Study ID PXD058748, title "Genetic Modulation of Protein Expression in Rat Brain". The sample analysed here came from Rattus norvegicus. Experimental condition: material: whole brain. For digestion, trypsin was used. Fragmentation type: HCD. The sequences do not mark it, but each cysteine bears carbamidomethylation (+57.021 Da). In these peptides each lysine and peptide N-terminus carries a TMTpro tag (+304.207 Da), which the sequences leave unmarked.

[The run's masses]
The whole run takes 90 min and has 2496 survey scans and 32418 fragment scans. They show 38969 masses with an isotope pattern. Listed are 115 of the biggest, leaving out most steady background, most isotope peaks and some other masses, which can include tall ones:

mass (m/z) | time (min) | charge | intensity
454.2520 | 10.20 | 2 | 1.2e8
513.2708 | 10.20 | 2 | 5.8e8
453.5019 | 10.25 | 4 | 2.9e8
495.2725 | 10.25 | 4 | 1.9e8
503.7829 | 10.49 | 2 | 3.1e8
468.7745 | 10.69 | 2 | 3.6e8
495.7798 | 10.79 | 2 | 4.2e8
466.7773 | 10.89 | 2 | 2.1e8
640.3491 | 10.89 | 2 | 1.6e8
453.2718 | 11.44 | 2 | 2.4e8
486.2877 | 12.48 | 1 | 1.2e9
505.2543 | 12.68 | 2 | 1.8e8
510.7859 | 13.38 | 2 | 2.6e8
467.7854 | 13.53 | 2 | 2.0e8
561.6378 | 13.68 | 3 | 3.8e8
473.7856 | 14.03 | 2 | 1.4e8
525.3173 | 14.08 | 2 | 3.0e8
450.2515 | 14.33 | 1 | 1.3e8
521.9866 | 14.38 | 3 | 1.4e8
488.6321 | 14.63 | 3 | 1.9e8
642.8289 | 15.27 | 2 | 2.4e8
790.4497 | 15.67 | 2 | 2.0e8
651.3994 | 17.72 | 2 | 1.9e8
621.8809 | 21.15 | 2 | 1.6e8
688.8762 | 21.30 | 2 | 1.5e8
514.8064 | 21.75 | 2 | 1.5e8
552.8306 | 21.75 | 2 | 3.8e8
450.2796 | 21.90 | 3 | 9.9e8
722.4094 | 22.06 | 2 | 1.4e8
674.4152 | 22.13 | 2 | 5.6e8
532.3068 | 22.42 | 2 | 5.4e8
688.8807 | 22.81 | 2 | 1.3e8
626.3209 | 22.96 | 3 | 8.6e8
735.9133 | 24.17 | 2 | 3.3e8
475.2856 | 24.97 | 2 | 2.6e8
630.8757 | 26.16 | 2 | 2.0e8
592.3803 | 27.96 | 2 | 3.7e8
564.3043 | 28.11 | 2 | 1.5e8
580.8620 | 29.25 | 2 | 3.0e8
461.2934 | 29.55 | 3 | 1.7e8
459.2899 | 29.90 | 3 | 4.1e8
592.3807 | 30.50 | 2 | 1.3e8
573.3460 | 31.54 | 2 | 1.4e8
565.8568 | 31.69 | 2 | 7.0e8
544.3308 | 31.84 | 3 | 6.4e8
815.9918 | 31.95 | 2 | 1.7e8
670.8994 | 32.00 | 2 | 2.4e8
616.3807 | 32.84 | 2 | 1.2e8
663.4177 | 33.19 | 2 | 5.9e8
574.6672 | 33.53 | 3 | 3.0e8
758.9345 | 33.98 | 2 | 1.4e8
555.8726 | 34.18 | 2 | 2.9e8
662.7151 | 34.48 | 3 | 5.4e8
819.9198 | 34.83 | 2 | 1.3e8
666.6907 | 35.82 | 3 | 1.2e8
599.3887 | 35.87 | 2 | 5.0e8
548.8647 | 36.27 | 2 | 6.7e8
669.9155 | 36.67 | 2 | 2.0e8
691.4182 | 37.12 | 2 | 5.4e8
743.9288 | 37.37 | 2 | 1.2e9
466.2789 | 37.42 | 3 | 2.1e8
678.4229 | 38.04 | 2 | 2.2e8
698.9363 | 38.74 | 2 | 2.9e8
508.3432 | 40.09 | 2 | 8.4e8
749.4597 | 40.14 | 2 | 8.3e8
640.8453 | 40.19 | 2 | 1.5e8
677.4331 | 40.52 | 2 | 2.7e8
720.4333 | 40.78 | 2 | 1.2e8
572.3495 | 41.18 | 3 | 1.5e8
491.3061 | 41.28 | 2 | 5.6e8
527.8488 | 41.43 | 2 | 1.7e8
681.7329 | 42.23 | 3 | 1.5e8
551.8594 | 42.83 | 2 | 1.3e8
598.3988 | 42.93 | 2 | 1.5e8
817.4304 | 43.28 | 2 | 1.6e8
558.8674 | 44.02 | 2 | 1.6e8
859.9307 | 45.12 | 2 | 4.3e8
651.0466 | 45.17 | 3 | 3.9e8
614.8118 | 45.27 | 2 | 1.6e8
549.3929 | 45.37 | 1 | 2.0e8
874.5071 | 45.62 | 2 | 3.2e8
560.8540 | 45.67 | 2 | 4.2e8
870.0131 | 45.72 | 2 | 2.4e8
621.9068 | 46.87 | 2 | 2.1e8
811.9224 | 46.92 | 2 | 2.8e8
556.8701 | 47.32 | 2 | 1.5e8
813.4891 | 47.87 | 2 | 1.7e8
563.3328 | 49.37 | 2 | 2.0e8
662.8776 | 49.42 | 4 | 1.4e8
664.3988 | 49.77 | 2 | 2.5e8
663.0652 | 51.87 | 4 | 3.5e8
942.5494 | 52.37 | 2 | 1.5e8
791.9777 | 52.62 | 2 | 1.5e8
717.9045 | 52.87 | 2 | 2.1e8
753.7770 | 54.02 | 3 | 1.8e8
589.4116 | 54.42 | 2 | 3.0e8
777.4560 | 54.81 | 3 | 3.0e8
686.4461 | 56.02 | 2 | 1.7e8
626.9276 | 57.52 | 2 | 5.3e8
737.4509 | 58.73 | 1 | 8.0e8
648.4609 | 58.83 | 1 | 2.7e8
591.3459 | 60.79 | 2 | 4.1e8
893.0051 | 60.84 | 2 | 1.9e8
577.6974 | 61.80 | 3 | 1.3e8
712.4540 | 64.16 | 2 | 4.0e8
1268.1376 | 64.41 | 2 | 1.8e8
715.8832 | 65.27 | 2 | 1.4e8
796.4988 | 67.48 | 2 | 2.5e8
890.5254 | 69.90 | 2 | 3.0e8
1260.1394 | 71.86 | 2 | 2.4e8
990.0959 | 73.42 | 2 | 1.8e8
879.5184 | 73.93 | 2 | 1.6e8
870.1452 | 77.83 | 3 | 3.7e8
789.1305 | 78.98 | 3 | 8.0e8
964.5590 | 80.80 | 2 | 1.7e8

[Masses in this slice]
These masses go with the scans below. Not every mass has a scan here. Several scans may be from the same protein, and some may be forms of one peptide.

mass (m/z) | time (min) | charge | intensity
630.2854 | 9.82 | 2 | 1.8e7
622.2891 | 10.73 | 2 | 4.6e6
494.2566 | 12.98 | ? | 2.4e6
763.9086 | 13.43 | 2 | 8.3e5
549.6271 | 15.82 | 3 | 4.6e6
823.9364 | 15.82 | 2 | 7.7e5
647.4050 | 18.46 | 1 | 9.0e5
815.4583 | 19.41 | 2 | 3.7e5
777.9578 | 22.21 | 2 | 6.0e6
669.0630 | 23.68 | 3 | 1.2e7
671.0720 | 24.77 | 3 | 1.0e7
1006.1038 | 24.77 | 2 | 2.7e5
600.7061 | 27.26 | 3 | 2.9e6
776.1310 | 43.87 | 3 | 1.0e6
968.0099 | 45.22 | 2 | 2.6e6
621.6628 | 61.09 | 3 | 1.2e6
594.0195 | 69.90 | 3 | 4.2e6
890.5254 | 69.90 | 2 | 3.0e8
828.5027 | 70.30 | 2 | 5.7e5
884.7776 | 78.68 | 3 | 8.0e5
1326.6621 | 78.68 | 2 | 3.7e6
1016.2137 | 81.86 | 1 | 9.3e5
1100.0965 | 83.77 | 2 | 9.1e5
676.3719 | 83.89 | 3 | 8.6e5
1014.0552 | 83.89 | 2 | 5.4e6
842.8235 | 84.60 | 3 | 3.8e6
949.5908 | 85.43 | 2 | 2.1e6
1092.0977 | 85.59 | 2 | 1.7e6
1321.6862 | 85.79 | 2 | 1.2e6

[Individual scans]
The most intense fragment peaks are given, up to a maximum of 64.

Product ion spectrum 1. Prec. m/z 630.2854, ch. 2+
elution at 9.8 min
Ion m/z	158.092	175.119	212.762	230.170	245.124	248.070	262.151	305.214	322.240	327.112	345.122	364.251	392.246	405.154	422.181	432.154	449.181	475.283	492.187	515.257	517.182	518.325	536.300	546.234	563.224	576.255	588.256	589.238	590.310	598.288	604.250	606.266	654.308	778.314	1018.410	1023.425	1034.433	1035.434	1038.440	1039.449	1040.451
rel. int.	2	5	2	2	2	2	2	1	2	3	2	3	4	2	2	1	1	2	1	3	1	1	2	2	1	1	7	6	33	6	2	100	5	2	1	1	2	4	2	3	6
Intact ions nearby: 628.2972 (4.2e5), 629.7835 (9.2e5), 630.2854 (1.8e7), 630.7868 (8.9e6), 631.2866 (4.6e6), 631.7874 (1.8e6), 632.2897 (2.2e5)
Proposed peptide: SM[+15.9949]DPSCSR 95%
Explained peaks: 175.12 = y1, 262.15 = y2, 422.18 = y3, 606.27 = y5, 392.25 = b1, 654.31 = b3, 158.09 = y1-NH3, 245.12 = y2-NH3, 405.15 = y3-NH3, 492.19 = y4-NH3, 588.26 = y5-H2O, 589.24 = y5-NH3, 475.28 = b2-CH4SO, 590.31 = b3-CH4SO, 364.25 = a1, 598.29 = precursor-CH4SO++, 248.07 = internal SC, 327.11 = internal PSC-H2O, 345.12 = internal PSC, 432.15 = internal PSCS, 305.21 = whole tag

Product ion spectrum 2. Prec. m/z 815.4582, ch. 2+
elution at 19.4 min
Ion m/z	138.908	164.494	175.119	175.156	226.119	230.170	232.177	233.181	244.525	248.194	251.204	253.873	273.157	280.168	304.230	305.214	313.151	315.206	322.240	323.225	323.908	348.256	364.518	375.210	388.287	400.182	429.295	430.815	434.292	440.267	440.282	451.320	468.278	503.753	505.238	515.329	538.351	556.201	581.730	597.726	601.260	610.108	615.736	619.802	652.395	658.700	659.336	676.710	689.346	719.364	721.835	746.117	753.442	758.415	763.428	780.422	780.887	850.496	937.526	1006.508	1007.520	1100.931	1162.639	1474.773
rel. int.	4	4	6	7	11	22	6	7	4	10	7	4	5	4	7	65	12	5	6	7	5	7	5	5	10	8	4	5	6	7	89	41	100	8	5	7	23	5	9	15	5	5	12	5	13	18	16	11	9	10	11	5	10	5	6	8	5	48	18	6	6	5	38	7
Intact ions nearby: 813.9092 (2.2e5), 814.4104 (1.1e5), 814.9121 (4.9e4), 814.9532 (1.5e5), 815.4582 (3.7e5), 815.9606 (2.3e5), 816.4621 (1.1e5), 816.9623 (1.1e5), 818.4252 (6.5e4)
Proposed peptide: YPQSPTNSK 99%
Explained peaks: 451.32 = y1, 538.35 = y2, 652.40 = y3, 753.44 = y4, 850.50 = y5, 937.53 = y6, 1162.64 = y8, 468.28 = b1, 780.42 = b4, 434.29 = y1-NH3, 440.28 = a1, 226.12 = internal PQ, 313.15 = internal PQS, 400.18 = internal SPTN, 305.21 = whole tag

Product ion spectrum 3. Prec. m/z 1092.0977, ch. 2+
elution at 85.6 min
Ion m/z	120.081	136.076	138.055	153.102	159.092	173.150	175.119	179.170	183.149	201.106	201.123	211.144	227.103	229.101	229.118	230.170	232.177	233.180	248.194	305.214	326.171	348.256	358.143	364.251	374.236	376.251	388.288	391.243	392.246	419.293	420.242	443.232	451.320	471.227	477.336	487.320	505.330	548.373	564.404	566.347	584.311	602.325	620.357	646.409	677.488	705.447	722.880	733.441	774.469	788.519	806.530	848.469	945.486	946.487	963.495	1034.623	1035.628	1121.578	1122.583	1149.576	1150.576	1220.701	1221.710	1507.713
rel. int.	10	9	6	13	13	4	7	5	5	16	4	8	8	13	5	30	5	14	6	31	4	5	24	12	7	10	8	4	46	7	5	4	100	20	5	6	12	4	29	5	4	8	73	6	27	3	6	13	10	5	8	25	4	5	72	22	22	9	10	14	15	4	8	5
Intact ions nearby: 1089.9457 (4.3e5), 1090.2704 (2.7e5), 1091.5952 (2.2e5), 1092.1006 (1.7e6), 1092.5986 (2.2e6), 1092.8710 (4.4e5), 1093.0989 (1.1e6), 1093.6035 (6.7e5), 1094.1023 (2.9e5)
Proposed peptide: SLDLDDWPMELIK 99%
Explained peaks: 451.32 = y1, 564.40 = y2, 677.49 = y3, 806.53 = y4, 1034.62 = y6, 1220.70 = y7, 392.25 = b1, 505.33 = b2, 620.36 = b3, 733.44 = b4, 848.47 = b5, 963.50 = b6, 1149.58 = b7, 788.52 = y4-H2O, 487.32 = b2-H2O, 945.49 = b6-H2O, 364.25 = a1, 477.34 = a2, 705.45 = a4, 1121.58 = a7, 201.11 = internal PM-CO, 201.12 = internal LD-CO, 229.10 = internal PM, 229.12 = internal LD, 358.14 = internal PME, 471.23 = internal PMEL, 584.31 = internal PMELI, 159.09 = imm. W, 305.21 = whole tag, 1035.63 = y6 isotope, 1122.58 = a7 isotope, 1150.58 = b7 isotope

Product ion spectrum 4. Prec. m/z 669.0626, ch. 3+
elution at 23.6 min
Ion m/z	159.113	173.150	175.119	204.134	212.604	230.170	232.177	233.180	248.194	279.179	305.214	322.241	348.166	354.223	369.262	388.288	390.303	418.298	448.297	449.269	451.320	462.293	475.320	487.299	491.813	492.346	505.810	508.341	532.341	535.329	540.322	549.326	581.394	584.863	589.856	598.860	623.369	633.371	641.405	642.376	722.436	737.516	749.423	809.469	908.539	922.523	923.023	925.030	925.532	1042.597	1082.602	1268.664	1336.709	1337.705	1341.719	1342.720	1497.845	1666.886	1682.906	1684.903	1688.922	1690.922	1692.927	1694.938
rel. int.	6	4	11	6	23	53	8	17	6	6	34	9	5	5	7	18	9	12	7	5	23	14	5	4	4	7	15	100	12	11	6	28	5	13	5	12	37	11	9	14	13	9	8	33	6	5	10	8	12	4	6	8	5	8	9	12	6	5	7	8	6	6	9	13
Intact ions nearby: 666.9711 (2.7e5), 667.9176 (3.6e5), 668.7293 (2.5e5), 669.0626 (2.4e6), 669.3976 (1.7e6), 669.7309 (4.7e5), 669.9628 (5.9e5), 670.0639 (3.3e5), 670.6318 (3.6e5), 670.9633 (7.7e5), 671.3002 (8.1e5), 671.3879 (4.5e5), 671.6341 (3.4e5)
Proposed peptide: KGESSVSVDGK 99%
Explained peaks: 451.32 = y1, 508.34 = y2, 623.37 = y3, 722.44 = y4, 809.47 = y5, 908.54 = y6, 1082.60 = y8, 1268.66 = y10, 737.52 = b1, 369.26 = b1++, 462.29 = b3++, 505.81 = b4++, 549.33 = b5++, 598.86 = b6++, 642.38 = b7++, 1497.85 = b9, 749.42 = b9++, 540.32 = b5-H2O++, 589.86 = b6-H2O++, 633.37 = b7-H2O++, 305.21 = whole tag

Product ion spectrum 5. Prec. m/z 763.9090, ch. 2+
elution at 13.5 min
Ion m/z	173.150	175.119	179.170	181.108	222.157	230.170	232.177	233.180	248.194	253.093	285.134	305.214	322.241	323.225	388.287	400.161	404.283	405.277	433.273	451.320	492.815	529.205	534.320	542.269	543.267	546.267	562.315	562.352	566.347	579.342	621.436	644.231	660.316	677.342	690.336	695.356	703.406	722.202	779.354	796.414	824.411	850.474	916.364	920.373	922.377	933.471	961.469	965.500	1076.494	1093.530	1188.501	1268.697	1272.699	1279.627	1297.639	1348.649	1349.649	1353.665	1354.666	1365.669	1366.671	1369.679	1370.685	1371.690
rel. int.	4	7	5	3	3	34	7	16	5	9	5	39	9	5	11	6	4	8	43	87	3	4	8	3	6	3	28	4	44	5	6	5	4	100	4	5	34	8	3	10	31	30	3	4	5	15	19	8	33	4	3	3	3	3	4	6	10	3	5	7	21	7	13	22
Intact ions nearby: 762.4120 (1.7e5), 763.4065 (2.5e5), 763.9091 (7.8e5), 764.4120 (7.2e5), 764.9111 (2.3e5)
Proposed peptide: QEDFHDK 99%
Explained peaks: 451.32 = y1, 566.35 = y2, 703.41 = y3, 850.47 = y4, 965.50 = y5, 433.27 = b1, 562.32 = b2, 677.34 = b3, 824.41 = b4, 961.47 = b5, 1076.49 = b6, 660.32 = b3-NH3, 405.28 = a1, 534.32 = a2, 796.41 = a4, 933.47 = a5, 253.09 = internal HD, 285.13 = internal FH, 400.16 = internal DFH, 529.21 = internal EDFH, 305.21 = whole tag

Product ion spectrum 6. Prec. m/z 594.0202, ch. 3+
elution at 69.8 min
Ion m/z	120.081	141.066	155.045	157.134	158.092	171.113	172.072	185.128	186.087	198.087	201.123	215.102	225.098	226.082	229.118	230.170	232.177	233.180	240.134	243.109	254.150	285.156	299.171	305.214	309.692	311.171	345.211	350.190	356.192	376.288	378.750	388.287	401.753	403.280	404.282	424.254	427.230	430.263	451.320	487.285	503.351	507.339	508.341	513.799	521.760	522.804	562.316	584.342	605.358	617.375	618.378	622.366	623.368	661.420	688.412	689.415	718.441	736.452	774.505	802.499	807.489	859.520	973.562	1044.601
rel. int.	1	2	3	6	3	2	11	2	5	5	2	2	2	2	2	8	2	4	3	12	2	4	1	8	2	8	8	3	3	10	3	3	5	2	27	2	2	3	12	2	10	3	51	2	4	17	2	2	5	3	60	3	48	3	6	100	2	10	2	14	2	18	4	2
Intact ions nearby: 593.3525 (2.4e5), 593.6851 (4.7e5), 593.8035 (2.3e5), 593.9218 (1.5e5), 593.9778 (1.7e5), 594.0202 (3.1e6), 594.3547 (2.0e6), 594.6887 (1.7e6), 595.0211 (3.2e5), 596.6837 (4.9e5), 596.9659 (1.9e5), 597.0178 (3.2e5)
Proposed peptide: VVDALGNAIDGK 99%
Explained peaks: 451.32 = y1, 508.34 = y2, 623.37 = y3, 736.45 = y4, 807.49 = y5, 404.28 = b1, 503.35 = b2, 618.38 = b3, 689.42 = b4, 802.50 = b5, 859.52 = b6, 973.56 = b7, 1044.60 = b8, 605.36 = y3-H2O, 718.44 = y4-H2O, 376.29 = a1, 661.42 = a4, 774.51 = a5, 157.13 = internal AL-CO, 158.09 = internal NA-CO, 171.11 = internal LG, 172.07 = internal GN, 185.13 = internal AL, 186.09 = internal NA, 201.12 = internal ID-CO, 215.10 = internal VD, 229.12 = internal ID, 243.11 = internal GNA, 285.16 = internal LGN, 299.17 = internal NAI, 356.19 = internal ALGN, 305.21 = whole tag

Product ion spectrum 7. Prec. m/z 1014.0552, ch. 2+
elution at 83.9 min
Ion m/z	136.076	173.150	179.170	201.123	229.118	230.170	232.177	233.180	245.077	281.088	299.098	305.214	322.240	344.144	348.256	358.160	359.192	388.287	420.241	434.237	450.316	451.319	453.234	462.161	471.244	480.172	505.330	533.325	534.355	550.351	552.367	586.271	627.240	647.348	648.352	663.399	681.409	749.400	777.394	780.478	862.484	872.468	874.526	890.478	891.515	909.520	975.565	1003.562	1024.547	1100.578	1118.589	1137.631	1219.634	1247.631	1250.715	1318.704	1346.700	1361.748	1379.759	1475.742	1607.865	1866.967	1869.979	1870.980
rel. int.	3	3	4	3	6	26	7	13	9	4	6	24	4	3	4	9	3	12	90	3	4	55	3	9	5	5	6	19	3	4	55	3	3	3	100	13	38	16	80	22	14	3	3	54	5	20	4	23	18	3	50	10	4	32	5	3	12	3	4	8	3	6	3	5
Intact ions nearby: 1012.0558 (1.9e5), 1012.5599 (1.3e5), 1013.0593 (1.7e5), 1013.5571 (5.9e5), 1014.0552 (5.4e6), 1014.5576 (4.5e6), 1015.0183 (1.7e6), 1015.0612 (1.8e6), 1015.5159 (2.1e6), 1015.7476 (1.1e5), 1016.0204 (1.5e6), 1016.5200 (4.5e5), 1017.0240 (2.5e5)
Proposed peptide: DLDELLDEVETK 99%
Explained peaks: 451.32 = y1, 552.37 = y2, 681.41 = y3, 780.48 = y4, 909.52 = y5, 1024.55 = y6, 1137.63 = y7, 1250.72 = y8, 1379.76 = y9, 1607.87 = y11, 420.24 = b1, 533.33 = b2, 648.35 = b3, 777.39 = b4, 890.48 = b5, 1003.56 = b6, 1118.59 = b7, 1247.63 = b8, 1346.70 = b9, 1475.74 = b10, 534.36 = y2-H2O, 663.40 = y3-H2O, 891.52 = y5-H2O, 1361.75 = y9-H2O, 872.47 = b5-H2O, 1100.58 = b7-H2O, 505.33 = a2, 749.40 = a4, 862.48 = a5, 975.57 = a6, 1219.63 = a8, 1318.70 = a9, 201.12 = internal LD-CO, 229.12 = internal LD, 245.08 = internal DE, 344.14 = internal DEV, 358.16 = internal LDE, 471.24 = internal LDEL, 305.21 = whole tag

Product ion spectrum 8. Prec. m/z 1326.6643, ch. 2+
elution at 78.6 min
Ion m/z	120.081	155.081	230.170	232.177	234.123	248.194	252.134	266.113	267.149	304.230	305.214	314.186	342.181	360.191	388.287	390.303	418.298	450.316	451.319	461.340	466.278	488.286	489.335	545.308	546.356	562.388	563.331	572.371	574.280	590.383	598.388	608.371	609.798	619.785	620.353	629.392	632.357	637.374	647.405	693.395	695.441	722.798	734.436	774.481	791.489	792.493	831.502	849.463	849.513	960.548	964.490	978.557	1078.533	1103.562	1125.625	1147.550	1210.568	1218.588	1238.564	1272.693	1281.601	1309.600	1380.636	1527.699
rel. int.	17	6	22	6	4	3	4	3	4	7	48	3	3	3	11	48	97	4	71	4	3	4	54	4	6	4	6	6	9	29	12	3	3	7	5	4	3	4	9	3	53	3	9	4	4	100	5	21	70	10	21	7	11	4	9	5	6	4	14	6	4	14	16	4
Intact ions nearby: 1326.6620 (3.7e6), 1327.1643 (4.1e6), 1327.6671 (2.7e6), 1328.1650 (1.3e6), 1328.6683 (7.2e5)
Proposed peptide: LATGSDDNCAAFFEGPPFK 99%
Explained peaks: 451.32 = y1, 598.39 = y2, 695.44 = y3, 792.49 = y4, 849.51 = y5, 978.56 = y6, 1125.63 = y7, 1272.69 = y8, 418.30 = b1, 489.34 = b2, 590.38 = b3, 647.41 = b4, 734.44 = b5, 849.46 = b6, 964.49 = b7, 1078.53 = b8, 1238.56 = b9, 1309.60 = b10, 1380.64 = b11, 1527.70 = b12, 774.48 = y4-H2O, 960.55 = y6-H2O, 572.37 = b3-H2O, 629.39 = b4-H2O, 390.30 = a1, 461.34 = a2, 562.39 = a3, 1210.57 = a9, 1281.60 = a10, 155.08 = internal GP, 252.13 = internal GPP, 342.18 = internal PPF, 120.08 = imm. F, 305.21 = whole tag

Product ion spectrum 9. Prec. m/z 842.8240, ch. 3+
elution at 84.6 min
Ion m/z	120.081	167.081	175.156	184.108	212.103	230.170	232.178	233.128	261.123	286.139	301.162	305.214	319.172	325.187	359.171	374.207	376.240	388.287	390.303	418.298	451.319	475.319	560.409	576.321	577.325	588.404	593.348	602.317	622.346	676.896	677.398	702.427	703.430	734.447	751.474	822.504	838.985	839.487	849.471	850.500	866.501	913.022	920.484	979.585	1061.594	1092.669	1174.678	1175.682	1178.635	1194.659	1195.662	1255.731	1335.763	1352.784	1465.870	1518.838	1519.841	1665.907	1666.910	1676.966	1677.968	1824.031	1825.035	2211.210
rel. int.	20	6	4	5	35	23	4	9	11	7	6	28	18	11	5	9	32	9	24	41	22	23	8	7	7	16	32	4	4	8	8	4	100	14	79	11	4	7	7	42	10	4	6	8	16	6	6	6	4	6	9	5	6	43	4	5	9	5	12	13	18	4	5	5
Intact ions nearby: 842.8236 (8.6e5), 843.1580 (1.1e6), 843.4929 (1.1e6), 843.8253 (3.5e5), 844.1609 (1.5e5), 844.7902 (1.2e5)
Proposed peptide: LGLDFPNLPYLIDGSRK 99%
Explained peaks: 451.32 = y1, 751.47 = y4, 376.24 = y4++, 866.50 = y5, 979.59 = y6, 1092.67 = y7, 1255.73 = y8, 1352.78 = y9, 676.90 = y9++, 1465.87 = y10, 1676.97 = y12, 838.99 = y12++, 1824.03 = y13, 418.30 = b1, 475.32 = b2, 588.40 = b3, 703.43 = b4, 850.50 = b5, 1061.59 = b7, 1174.68 = b8, 734.45 = y4-NH3, 849.47 = y5-NH3, 1335.76 = y9-NH3, 390.30 = a1, 560.41 = a3, 822.50 = a5, 184.11 = internal PN-CO, 212.10 = internal PN, 233.13 = internal PY-CO, 261.12 = internal PY, 286.14 = internal GLD, 301.16 = internal GSR, 325.19 = internal PNL, 359.17 = internal FPN, 374.21 = internal LPY, 602.32 = internal PYLID, 120.08 = imm. F, 305.21 = whole tag, 677.40 = y9++ isotope, 839.49 = y12++ isotope, 1175.68 = b8 isotope, 1677.97 = y12 isotope, 1825.04 = y13 isotope

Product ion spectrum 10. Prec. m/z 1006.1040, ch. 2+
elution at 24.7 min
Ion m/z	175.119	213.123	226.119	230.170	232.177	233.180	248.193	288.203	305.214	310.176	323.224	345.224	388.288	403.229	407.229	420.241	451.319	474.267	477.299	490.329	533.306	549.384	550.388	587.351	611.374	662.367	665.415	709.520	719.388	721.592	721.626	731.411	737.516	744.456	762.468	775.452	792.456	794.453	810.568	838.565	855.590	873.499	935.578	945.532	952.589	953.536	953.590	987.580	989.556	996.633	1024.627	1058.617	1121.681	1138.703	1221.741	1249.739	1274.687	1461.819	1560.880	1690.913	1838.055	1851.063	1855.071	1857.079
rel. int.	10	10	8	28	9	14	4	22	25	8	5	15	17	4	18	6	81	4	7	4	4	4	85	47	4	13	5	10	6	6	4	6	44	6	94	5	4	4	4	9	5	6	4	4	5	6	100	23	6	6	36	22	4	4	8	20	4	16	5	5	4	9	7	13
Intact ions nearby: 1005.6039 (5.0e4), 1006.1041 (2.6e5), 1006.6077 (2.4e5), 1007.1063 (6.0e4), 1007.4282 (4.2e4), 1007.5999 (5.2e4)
Proposed peptide: KTDAPQPDVK 99%
Explained peaks: 451.32 = y1, 550.39 = y2, 665.42 = y3, 762.47 = y4, 987.58 = y6, 1058.62 = y7, 1274.69 = y9, 737.52 = b1, 838.57 = b2, 953.59 = b3, 1024.63 = b4, 1121.68 = b5, 1249.74 = b6, 1461.82 = b8, 731.41 = b8++, 1560.88 = b9, 744.46 = y4-H2O, 873.50 = y5-NH3, 935.58 = b3-H2O, 709.52 = a1, 810.57 = a2, 996.63 = a4, 1221.74 = a6, 226.12 = internal PQ, 305.21 = whole tag

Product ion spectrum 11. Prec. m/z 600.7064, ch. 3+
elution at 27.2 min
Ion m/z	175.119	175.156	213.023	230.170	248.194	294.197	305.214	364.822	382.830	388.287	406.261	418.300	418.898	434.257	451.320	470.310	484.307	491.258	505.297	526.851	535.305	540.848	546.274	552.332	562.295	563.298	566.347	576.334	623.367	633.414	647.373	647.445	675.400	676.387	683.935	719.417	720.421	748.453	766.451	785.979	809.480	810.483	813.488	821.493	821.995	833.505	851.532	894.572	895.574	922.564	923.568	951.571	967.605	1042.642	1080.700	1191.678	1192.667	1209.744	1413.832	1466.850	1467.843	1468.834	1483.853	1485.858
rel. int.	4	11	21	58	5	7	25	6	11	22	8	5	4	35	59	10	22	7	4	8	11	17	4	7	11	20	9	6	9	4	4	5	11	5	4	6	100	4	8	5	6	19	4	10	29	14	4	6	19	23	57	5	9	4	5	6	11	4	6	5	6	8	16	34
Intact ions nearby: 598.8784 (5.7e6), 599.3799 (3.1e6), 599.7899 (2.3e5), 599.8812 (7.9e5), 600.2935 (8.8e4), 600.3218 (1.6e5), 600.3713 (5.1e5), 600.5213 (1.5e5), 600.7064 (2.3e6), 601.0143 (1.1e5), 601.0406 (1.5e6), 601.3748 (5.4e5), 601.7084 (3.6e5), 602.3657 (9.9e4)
Proposed peptide: ETKLPGDK 99%
Explained peaks: 451.32 = y1, 566.35 = y2, 623.37 = y3, 720.42 = y4, 833.51 = y5, 683.94 = y7++, 434.26 = b1, 535.31 = b2, 967.61 = b3, 484.31 = b3++, 1080.70 = b4, 540.85 = b4++, 675.40 = b7++, 406.26 = a1, 647.45 = internal TKL, 305.21 = whole tag

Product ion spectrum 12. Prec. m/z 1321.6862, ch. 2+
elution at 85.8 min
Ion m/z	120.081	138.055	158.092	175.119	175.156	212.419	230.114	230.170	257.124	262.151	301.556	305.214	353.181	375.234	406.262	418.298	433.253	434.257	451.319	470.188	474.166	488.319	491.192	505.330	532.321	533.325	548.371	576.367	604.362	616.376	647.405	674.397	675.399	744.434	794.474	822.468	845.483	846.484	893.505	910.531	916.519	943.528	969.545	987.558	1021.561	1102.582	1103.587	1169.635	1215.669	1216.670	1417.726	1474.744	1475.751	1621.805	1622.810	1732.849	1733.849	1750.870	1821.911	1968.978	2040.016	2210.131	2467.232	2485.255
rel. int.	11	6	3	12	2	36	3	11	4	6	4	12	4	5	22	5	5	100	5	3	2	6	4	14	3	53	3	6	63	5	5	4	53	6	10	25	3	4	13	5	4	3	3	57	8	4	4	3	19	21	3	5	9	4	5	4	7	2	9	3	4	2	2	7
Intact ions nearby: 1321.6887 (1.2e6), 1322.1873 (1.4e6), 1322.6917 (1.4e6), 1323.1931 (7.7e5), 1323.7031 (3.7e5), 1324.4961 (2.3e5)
Proposed peptide: EVAAFAQFGSDLDAATQQLLSR 99%
Explained peaks: 175.12 = y1, 262.15 = y2, 375.23 = y3, 488.32 = y4, 616.38 = y5, 744.43 = y6, 845.48 = y7, 916.52 = y8, 987.56 = y9, 1102.58 = y10, 1215.67 = y11, 1417.73 = y13, 1474.74 = y14, 1621.81 = y15, 434.26 = b1, 533.33 = b2, 604.36 = b3, 675.40 = b4, 822.47 = b5, 893.51 = b6, 1021.56 = b7, 158.09 = y1-NH3, 969.55 = y9-H2O, 1732.85 = y16-NH3, 406.26 = a1, 505.33 = a2, 576.37 = a3, 647.41 = a4, 794.47 = a5, 230.11 = internal TQ, 257.12 = internal QQ, 120.08 = imm. F, 305.21 = whole tag, 1103.59 = y10 isotope, 1216.67 = y11 isotope, 1475.75 = y14 isotope, 1622.81 = y15 isotope, 1733.85 = y16-NH3 isotope

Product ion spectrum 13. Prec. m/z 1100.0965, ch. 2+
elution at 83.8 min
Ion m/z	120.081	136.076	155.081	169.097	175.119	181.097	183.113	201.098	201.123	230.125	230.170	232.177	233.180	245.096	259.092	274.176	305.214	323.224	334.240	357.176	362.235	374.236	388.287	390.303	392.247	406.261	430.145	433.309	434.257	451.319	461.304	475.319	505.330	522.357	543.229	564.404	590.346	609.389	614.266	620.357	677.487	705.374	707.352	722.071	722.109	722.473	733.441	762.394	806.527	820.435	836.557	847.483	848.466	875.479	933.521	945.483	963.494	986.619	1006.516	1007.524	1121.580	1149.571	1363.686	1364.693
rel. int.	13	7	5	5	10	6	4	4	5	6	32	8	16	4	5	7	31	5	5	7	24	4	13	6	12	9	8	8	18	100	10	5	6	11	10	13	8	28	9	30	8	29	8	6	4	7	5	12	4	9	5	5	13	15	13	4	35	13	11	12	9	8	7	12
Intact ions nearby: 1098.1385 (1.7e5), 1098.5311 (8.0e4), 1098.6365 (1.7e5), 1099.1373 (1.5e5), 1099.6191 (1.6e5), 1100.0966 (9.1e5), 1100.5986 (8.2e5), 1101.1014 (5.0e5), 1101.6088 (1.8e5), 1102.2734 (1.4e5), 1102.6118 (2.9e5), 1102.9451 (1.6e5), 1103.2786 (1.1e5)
Relative to scan 3, this peptide measures about 16.00 Da heavier. Shared peaks include scan 3's b4, b5, b6, b7, y1, y2, y3 and y4.
Proposed peptide: SLDLDDWPM[+15.9949]ELIK 99%
Explained peaks: 451.32 = y1, 564.40 = y2, 677.49 = y3, 806.53 = y4, 392.25 = b1, 505.33 = b2, 620.36 = b3, 733.44 = b4, 848.47 = b5, 963.49 = b6, 1149.57 = b7, 433.31 = y1-H2O, 986.62 = y6-CH4SO, 945.48 = b6-H2O, 1121.58 = a7, 305.21 = whole tag

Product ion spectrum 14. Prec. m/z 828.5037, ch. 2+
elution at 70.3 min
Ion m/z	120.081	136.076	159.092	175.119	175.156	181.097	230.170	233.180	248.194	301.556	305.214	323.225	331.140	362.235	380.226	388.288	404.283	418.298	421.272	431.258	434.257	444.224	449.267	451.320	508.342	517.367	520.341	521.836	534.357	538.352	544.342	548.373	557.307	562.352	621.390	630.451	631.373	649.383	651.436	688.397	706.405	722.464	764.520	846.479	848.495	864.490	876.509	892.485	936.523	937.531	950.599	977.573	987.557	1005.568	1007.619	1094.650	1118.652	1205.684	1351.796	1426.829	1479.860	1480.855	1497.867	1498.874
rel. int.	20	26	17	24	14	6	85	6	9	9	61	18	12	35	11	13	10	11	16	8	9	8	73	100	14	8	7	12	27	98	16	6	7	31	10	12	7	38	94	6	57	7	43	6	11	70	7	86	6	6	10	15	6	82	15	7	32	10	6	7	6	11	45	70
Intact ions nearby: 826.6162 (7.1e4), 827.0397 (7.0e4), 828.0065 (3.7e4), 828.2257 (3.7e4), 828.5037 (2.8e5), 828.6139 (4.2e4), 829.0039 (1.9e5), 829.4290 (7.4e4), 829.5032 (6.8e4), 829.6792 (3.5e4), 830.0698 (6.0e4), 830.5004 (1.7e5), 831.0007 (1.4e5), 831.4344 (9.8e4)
Proposed peptide: GSLSGWILSK 99%
Explained peaks: 451.32 = y1, 538.35 = y2, 651.44 = y3, 764.52 = y4, 950.60 = y5, 1007.62 = y6, 1094.65 = y7, 362.24 = b1, 449.27 = b2, 562.35 = b3, 649.38 = b4, 706.41 = b5, 892.49 = b6, 1005.57 = b7, 1118.65 = b8, 1205.68 = b9, 520.34 = y2-H2O, 431.26 = b2-H2O, 544.34 = b3-H2O, 631.37 = b4-H2O, 688.40 = b5-H2O, 987.56 = b7-H2O, 421.27 = a2, 534.36 = a3, 621.39 = a4, 864.49 = a6, 977.57 = a7, 331.14 = internal SGW, 444.22 = internal LSGW, 159.09 = imm. W, 305.21 = whole tag

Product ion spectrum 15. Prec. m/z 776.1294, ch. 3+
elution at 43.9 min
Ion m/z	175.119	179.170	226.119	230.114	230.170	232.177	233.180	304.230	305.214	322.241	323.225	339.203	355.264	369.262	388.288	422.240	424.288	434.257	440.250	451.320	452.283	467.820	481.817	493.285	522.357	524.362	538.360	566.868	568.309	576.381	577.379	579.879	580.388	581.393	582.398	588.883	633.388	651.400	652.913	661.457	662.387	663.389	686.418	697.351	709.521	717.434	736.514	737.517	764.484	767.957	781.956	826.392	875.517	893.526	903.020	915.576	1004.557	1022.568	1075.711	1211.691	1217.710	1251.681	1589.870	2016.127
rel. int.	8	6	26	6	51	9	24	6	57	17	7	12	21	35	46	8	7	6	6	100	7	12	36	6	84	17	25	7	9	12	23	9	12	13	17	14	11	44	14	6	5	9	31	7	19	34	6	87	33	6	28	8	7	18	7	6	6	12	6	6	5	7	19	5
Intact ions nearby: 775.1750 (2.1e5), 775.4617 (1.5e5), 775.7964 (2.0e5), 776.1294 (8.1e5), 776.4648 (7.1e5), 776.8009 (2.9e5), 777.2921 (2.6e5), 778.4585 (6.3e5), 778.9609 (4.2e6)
Proposed peptide: KPQLTQEELEAK 99%
Explained peaks: 451.32 = y1, 522.36 = y2, 651.40 = y3, 764.48 = y4, 893.53 = y5, 1022.57 = y6, 1251.68 = y8, 1589.87 = y11, 737.52 = b1, 369.26 = b1++, 481.82 = b3++, 1075.71 = b4, 538.36 = b4++, 588.88 = b5++, 652.91 = b6++, 717.43 = b7++, 781.96 = b8++, 903.02 = b10++, 633.39 = y3-H2O, 875.52 = y5-H2O, 1004.56 = y6-H2O, 579.88 = b5-H2O++, 709.52 = a1, 226.12 = internal PQ, 230.11 = internal TQ, 339.20 = internal PQL, 440.25 = internal PQLT, 568.31 = internal PQLTQ, 697.35 = internal PQLTQE, 305.21 = whole tag

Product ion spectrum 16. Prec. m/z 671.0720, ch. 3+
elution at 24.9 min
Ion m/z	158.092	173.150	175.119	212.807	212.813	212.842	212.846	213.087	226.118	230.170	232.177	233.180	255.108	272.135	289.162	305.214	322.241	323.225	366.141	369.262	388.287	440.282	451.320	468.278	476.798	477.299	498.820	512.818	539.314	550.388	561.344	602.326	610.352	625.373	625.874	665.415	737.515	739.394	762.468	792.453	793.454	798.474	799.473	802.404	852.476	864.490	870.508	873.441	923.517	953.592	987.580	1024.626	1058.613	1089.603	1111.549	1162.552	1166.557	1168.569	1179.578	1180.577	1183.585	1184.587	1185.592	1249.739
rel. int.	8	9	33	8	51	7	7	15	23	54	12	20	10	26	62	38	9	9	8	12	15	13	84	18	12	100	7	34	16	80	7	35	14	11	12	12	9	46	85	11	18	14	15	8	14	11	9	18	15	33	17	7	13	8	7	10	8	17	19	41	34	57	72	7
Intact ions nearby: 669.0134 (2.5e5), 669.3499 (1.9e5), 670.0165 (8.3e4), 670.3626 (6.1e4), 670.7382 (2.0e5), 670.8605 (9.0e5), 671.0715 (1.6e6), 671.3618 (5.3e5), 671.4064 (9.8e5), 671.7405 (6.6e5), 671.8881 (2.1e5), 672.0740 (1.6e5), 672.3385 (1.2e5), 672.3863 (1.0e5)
Same neutral mass as scan 10, in a different charge state and at about the same time. Shared peaks include scan 10's b4, b6, y1, y2, y3, y4, y6 and y7.
Proposed peptide: KTDAPQPDVK 99%
Explained peaks: 451.32 = y1, 550.39 = y2, 665.42 = y3, 762.47 = y4, 987.58 = y6, 1058.61 = y7, 737.52 = b1, 369.26 = b1++, 953.59 = b3, 477.30 = b3++, 1024.63 = b4, 512.82 = b4++, 561.34 = b5++, 1249.74 = b6, 625.37 = b6++, 305.21 = whole tag, 625.87 = b6++ isotope
Likely co-fragmented peptide: YAAEIAENR (2+, m/z 670.86): 175.12 = y1, 289.16 = y2, 539.31 = b2, 602.33 = y5, 610.35 = b3, 739.39 = b4, 802.40 = y7, 852.48 = b5, 873.44 = y8, 923.52 = b6

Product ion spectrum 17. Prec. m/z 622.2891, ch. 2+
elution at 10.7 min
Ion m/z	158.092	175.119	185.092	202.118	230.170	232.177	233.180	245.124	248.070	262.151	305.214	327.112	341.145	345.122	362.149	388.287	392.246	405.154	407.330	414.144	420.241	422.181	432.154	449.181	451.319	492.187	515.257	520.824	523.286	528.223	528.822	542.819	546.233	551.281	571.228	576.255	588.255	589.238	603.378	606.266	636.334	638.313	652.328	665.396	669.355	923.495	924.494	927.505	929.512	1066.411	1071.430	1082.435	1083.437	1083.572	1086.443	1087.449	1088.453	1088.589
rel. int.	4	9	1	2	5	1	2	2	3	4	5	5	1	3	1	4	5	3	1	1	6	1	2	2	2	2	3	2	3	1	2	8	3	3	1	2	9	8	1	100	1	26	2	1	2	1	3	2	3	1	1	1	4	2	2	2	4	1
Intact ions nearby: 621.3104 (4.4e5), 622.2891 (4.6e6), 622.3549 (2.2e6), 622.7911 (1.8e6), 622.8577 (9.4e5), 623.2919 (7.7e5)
Relative to scan 1, the neutral mass is about 15.99 Da lighter. The peaks in common include that scan's b1, y1, y2, y3 and y5. Moved by the same mass: that scan's b3 to 638.31.
Proposed peptide: SMDPSCSR 99%
Explained peaks: 175.12 = y1, 262.15 = y2, 422.18 = y3, 606.27 = y5, 392.25 = b1, 523.29 = b2, 638.31 = b3, 158.09 = y1-NH3, 245.12 = y2-NH3, 405.15 = y3-NH3, 492.19 = y4-NH3, 588.26 = y5-H2O, 589.24 = y5-NH3, 185.09 = internal PS, 248.07 = internal SC, 327.11 = internal PSC-H2O, 345.12 = internal PSC, 432.15 = internal PSCS, 305.21 = whole tag

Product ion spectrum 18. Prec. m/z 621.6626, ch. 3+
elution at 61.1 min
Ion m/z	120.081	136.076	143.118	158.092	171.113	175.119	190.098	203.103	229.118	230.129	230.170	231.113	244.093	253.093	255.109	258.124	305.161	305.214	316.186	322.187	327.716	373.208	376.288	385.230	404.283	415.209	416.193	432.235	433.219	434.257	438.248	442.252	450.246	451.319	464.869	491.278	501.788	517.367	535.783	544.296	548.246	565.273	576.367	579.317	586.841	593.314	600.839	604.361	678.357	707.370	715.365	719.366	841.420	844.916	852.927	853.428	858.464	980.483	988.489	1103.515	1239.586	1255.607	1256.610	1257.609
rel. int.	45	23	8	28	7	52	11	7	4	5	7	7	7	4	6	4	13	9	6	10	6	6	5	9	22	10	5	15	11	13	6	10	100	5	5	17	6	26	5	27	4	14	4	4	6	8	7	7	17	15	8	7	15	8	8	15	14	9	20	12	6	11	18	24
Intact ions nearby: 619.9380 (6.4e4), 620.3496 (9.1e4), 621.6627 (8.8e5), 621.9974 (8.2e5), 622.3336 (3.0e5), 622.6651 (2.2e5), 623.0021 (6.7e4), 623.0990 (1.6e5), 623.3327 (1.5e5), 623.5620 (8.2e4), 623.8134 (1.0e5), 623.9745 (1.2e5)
Proposed peptide: EGLRDFYLDQFR 99%
Explained peaks: 175.12 = y1, 322.19 = y2, 450.25 = y3, 565.27 = y4, 678.36 = y5, 841.42 = y6, 988.49 = y7, 1103.52 = y8, 715.37 = y11++, 434.26 = b1, 491.28 = b2, 604.36 = b3, 438.25 = b5++, 593.31 = b7++, 707.37 = b9++, 158.09 = y1-NH3, 305.16 = y2-NH3, 432.24 = y3-H2O, 433.22 = y3-NH3, 548.25 = y4-NH3, 858.46 = b5-NH3, 576.37 = a3, 143.12 = internal GL-CO, 171.11 = internal GL, 229.12 = internal LD, 244.09 = internal DQ, 120.08 = imm. F, 136.08 = imm. Y, 305.21 = whole tag

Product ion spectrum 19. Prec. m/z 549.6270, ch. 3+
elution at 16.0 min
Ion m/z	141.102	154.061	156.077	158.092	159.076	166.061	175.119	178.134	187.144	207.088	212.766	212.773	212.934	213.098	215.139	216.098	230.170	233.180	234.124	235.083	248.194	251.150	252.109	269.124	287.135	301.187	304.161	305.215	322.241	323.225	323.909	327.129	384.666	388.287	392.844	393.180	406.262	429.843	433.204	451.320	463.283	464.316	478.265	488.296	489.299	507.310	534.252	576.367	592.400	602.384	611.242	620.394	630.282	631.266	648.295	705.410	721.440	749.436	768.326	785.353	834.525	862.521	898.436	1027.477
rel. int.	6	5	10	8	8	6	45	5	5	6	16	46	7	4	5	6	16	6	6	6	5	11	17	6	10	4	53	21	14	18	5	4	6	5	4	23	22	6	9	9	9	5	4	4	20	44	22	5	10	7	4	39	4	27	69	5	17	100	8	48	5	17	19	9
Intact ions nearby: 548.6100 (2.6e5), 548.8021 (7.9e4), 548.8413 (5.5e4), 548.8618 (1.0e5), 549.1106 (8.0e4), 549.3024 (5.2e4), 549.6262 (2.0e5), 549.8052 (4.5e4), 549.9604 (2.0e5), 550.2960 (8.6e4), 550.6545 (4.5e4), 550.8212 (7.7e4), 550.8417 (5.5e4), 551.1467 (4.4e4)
Proposed peptide: TTLEIHNTEER 99%
Explained peaks: 175.12 = y1, 304.16 = y2, 433.20 = y3, 534.25 = y4, 648.30 = y5, 785.35 = y6, 393.18 = y6++, 898.44 = y7, 1027.48 = y8, 406.26 = b1, 507.31 = b2, 620.39 = b3, 749.44 = b4, 862.52 = b5, 158.09 = y1-NH3, 287.14 = y2-NH3, 630.28 = y5-H2O, 631.27 = y5-NH3, 768.33 = y6-NH3, 384.67 = y6-NH3++, 489.30 = b2-H2O, 602.38 = b3-H2O, 592.40 = a3, 721.44 = a4, 834.53 = a5, 187.14 = internal TL-CO, 215.14 = internal TL, 216.10 = internal NT, 251.15 = internal IH, 252.11 = internal HN, 305.22 = whole tag

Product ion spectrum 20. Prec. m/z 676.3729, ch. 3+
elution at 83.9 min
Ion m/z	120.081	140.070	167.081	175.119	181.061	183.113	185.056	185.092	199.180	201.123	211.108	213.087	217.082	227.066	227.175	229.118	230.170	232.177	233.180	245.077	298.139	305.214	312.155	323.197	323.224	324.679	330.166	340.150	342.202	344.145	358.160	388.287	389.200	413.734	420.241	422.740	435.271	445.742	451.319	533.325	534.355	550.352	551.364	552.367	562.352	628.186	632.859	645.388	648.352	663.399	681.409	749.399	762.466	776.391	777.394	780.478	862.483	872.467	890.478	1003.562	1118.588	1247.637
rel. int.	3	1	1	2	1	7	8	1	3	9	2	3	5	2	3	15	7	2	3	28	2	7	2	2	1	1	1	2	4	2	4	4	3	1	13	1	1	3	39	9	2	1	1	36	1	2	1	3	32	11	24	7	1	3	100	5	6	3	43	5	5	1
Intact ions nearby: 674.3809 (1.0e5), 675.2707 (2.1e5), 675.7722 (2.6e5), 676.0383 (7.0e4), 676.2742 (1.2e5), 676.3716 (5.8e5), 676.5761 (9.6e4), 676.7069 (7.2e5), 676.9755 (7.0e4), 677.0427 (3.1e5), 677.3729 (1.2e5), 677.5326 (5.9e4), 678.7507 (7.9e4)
The same neutral mass as scan 7, in a different charge state and at about the same time. The peaks in common include that scan's b5, b6, b7, b8, y1, y2, y3 and y4.
Proposed peptide: DLDELLDEVETK 99%
Explained peaks: 451.32 = y1, 552.37 = y2, 681.41 = y3, 780.48 = y4, 420.24 = b1, 533.33 = b2, 648.35 = b3, 777.39 = b4, 890.48 = b5, 1003.56 = b6, 1118.59 = b7, 1247.64 = b8, 534.36 = y2-H2O, 663.40 = y3-H2O, 762.47 = y4-H2O, 872.47 = b5-H2O, 749.40 = a4, 862.48 = a5, 199.18 = internal LL-CO, 201.12 = internal LD-CO, 217.08 = internal DE-CO, 227.07 = internal DE-H2O, 227.18 = internal LL, 229.12 = internal LD, 245.08 = internal DE, 312.16 = internal VET-H2O, 330.17 = internal VET, 340.15 = internal LDE-H2O, 342.20 = internal LLD, 344.15 = internal DEV, 358.16 = internal LDE, 305.21 = whole tag

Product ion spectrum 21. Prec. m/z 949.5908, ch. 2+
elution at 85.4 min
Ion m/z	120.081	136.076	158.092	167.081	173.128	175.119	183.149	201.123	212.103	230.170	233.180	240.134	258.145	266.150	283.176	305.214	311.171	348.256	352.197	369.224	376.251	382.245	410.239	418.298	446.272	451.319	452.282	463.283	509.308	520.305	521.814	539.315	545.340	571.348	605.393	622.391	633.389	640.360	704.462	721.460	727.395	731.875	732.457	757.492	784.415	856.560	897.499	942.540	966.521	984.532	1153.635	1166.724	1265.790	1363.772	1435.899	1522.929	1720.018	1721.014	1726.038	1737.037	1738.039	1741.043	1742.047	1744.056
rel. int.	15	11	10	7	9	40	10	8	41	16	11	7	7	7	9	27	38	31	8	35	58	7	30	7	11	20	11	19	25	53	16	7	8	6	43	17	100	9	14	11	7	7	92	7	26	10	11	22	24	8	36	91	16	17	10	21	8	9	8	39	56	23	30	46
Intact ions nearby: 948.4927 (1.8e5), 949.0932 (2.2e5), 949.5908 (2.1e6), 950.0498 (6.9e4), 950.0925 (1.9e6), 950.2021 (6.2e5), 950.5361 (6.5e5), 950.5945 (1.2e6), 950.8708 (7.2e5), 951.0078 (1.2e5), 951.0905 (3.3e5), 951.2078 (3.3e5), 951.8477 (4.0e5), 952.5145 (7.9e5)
Proposed peptide: ASGLVPNVVVLVATVR 99%
Explained peaks: 175.12 = y1, 446.27 = y4, 545.34 = y5, 757.49 = y7, 856.56 = y8, 1166.72 = y11, 1265.79 = y12, 1435.90 = y14, 1522.93 = y15, 376.25 = b1, 463.28 = b2, 520.31 = b3, 633.39 = b4, 732.46 = b5, 158.09 = y1-NH3, 348.26 = a1, 605.39 = a4, 704.46 = a5, 240.13 = internal SGL-H2O, 258.15 = internal SGL, 311.17 = internal VPN, 410.24 = internal VPNV, 509.31 = internal PNVVV, 622.39 = internal PNVVVL, 305.21 = whole tag

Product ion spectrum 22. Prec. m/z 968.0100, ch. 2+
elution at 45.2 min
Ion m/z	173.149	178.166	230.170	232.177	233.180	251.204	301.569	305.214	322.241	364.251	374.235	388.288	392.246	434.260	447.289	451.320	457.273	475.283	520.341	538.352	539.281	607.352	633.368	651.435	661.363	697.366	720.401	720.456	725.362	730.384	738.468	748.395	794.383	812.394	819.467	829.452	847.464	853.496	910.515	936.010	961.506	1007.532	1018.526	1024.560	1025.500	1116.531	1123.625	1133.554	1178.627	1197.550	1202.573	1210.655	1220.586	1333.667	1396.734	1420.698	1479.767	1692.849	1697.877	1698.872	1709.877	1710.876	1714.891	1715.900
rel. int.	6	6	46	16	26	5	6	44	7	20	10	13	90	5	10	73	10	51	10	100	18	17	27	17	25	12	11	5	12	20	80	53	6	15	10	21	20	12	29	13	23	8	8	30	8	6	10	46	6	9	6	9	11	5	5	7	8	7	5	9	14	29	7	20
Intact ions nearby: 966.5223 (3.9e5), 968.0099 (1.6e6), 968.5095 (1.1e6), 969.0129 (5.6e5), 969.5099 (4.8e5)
Proposed peptide: SM[+15.9949]WSVNGDSISK 99%
Explained peaks: 451.32 = y1, 538.35 = y2, 651.44 = y3, 738.47 = y4, 853.50 = y5, 910.52 = y6, 1024.56 = y7, 1123.63 = y8, 1210.66 = y9, 1396.73 = y10, 392.25 = b1, 539.28 = b2, 725.36 = b3, 812.39 = b4, 1025.50 = b6, 1197.55 = b8, 520.34 = y2-H2O, 720.46 = y4-H2O, 1007.53 = y7-NH3, 1479.77 = y11-CH4SO, 475.28 = b2-CH4SO, 661.36 = b3-CH4SO, 748.40 = b4-CH4SO, 794.38 = b4-H2O, 847.46 = b5-CH4SO, 961.51 = b6-CH4SO, 1018.53 = b7-CH4SO, 1133.55 = b8-CH4SO, 1220.59 = b9-CH4SO, 1333.67 = b10-CH4SO, 1420.70 = b11-CH4SO, 364.25 = a1, 697.37 = a3, 936.01 = precursor-CH4SO++, 305.21 = whole tag

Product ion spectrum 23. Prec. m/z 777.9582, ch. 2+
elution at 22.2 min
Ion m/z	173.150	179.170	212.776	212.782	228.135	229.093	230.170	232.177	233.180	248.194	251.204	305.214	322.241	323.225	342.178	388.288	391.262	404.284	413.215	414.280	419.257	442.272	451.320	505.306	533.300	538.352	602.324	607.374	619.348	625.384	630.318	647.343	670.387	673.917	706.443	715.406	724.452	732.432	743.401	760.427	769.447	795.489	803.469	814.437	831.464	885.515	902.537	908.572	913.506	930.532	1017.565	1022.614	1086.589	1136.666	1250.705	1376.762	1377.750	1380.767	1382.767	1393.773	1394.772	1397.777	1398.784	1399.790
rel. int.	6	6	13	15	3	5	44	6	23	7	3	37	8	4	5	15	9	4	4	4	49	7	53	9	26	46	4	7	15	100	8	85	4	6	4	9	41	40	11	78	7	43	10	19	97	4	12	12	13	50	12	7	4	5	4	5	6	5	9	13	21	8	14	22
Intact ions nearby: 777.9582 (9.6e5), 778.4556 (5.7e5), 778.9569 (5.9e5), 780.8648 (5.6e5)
Proposed peptide: NNNLAVSSK 99%
Explained peaks: 451.32 = y1, 538.35 = y2, 625.38 = y3, 724.45 = y4, 795.49 = y5, 908.57 = y6, 1022.61 = y7, 1136.67 = y8, 419.26 = b1, 533.30 = b2, 647.34 = b3, 760.43 = b4, 831.46 = b5, 930.53 = b6, 1017.57 = b7, 607.37 = y3-H2O, 706.44 = y4-H2O, 630.32 = b3-NH3, 743.40 = b4-NH3, 814.44 = b5-NH3, 913.51 = b6-NH3, 1086.59 = b8-H2O, 391.26 = a1, 505.31 = a2, 619.35 = a3, 732.43 = a4, 803.47 = a5, 902.54 = a6, 769.45 = precursor-NH3++, 228.14 = internal NL, 229.09 = internal NN, 342.18 = internal NNL, 413.22 = internal NNLA, 305.21 = whole tag

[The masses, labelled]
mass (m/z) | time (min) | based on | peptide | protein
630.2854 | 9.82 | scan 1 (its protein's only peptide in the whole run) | SM[+15.9949]DPSCSR | Myadm (rests on one peptide)
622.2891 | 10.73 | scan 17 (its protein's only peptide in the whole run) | SMDPSCSR | Myadm (rests on one peptide)
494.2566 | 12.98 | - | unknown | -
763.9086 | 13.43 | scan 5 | QEDFHDK | Ylpm1
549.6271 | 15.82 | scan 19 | TTLEIHNTEER | Ptpn9
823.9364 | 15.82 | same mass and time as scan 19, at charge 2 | TTLEIHNTEER | Ptpn9
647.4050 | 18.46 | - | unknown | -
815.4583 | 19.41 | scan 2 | YPQSPTNSK | Grin2b
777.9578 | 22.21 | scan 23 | NNNLAVSSK | Atp6v1c1
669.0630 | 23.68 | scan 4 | KGESSVSVDGK | Ap3d1
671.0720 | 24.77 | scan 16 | KTDAPQPDVK | Canx
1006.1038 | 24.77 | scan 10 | KTDAPQPDVK | Canx
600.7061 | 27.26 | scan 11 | ETKLPGDK | Canx
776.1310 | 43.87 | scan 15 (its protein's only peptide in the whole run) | KPQLTQEELEAK | Sfswap (rests on one peptide)
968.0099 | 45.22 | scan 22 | SM[+15.9949]WSVNGDSISK | Synj1
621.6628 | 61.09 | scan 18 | EGLRDFYLDQFR | Grin2b
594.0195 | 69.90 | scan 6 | VVDALGNAIDGK | Atp5f1a
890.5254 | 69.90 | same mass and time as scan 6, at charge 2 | VVDALGNAIDGK | Atp5f1a
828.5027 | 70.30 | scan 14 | GSLSGWILSK | Canx
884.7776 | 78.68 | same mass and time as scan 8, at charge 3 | LATGSDDNCAAFFEGPPFK | Wdr1
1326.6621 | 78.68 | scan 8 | LATGSDDNCAAFFEGPPFK | Wdr1
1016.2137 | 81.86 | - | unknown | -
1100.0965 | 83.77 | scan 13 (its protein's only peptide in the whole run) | SLDLDDWPM[+15.9949]ELIK | Agap1 (rests on one peptide)
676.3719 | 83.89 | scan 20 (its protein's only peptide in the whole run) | DLDELLDEVETK | Cfap418 (rests on one peptide)
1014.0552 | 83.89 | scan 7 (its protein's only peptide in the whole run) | DLDELLDEVETK | Cfap418 (rests on one peptide)
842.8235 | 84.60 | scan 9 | LGLDFPNLPYLIDGSRK | Gstm1
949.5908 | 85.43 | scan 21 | ASGLVPNVVVLVATVR | Mthfd1l
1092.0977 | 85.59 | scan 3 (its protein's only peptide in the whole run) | SLDLDDWPMELIK | Agap1 (rests on one peptide)
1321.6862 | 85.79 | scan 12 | EVAAFAQFGSDLDAATQQLLSR | Atp5f1a

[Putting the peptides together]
- Scans 2 and 18: 2 peptides of Glutamate receptor ionotropic, NMDA 2B (Grin2b, Q00960). These scans cover residues 1127-1138 and 1281-1289 of its 1482 residues.
- Scans 6 and 12: 2 peptides of ATP synthase F(1) complex subunit alpha, mitochondrial (Atp5f1a, P15999). These scans cover residues 150-161 and 442-463 of its 553 residues.
- Scans 10, 11, 14 and 16: 3 peptides of Calnexin (Canx, P35565). These scans cover residues 79-88, 112-119 and 517-526 of its 591 residues.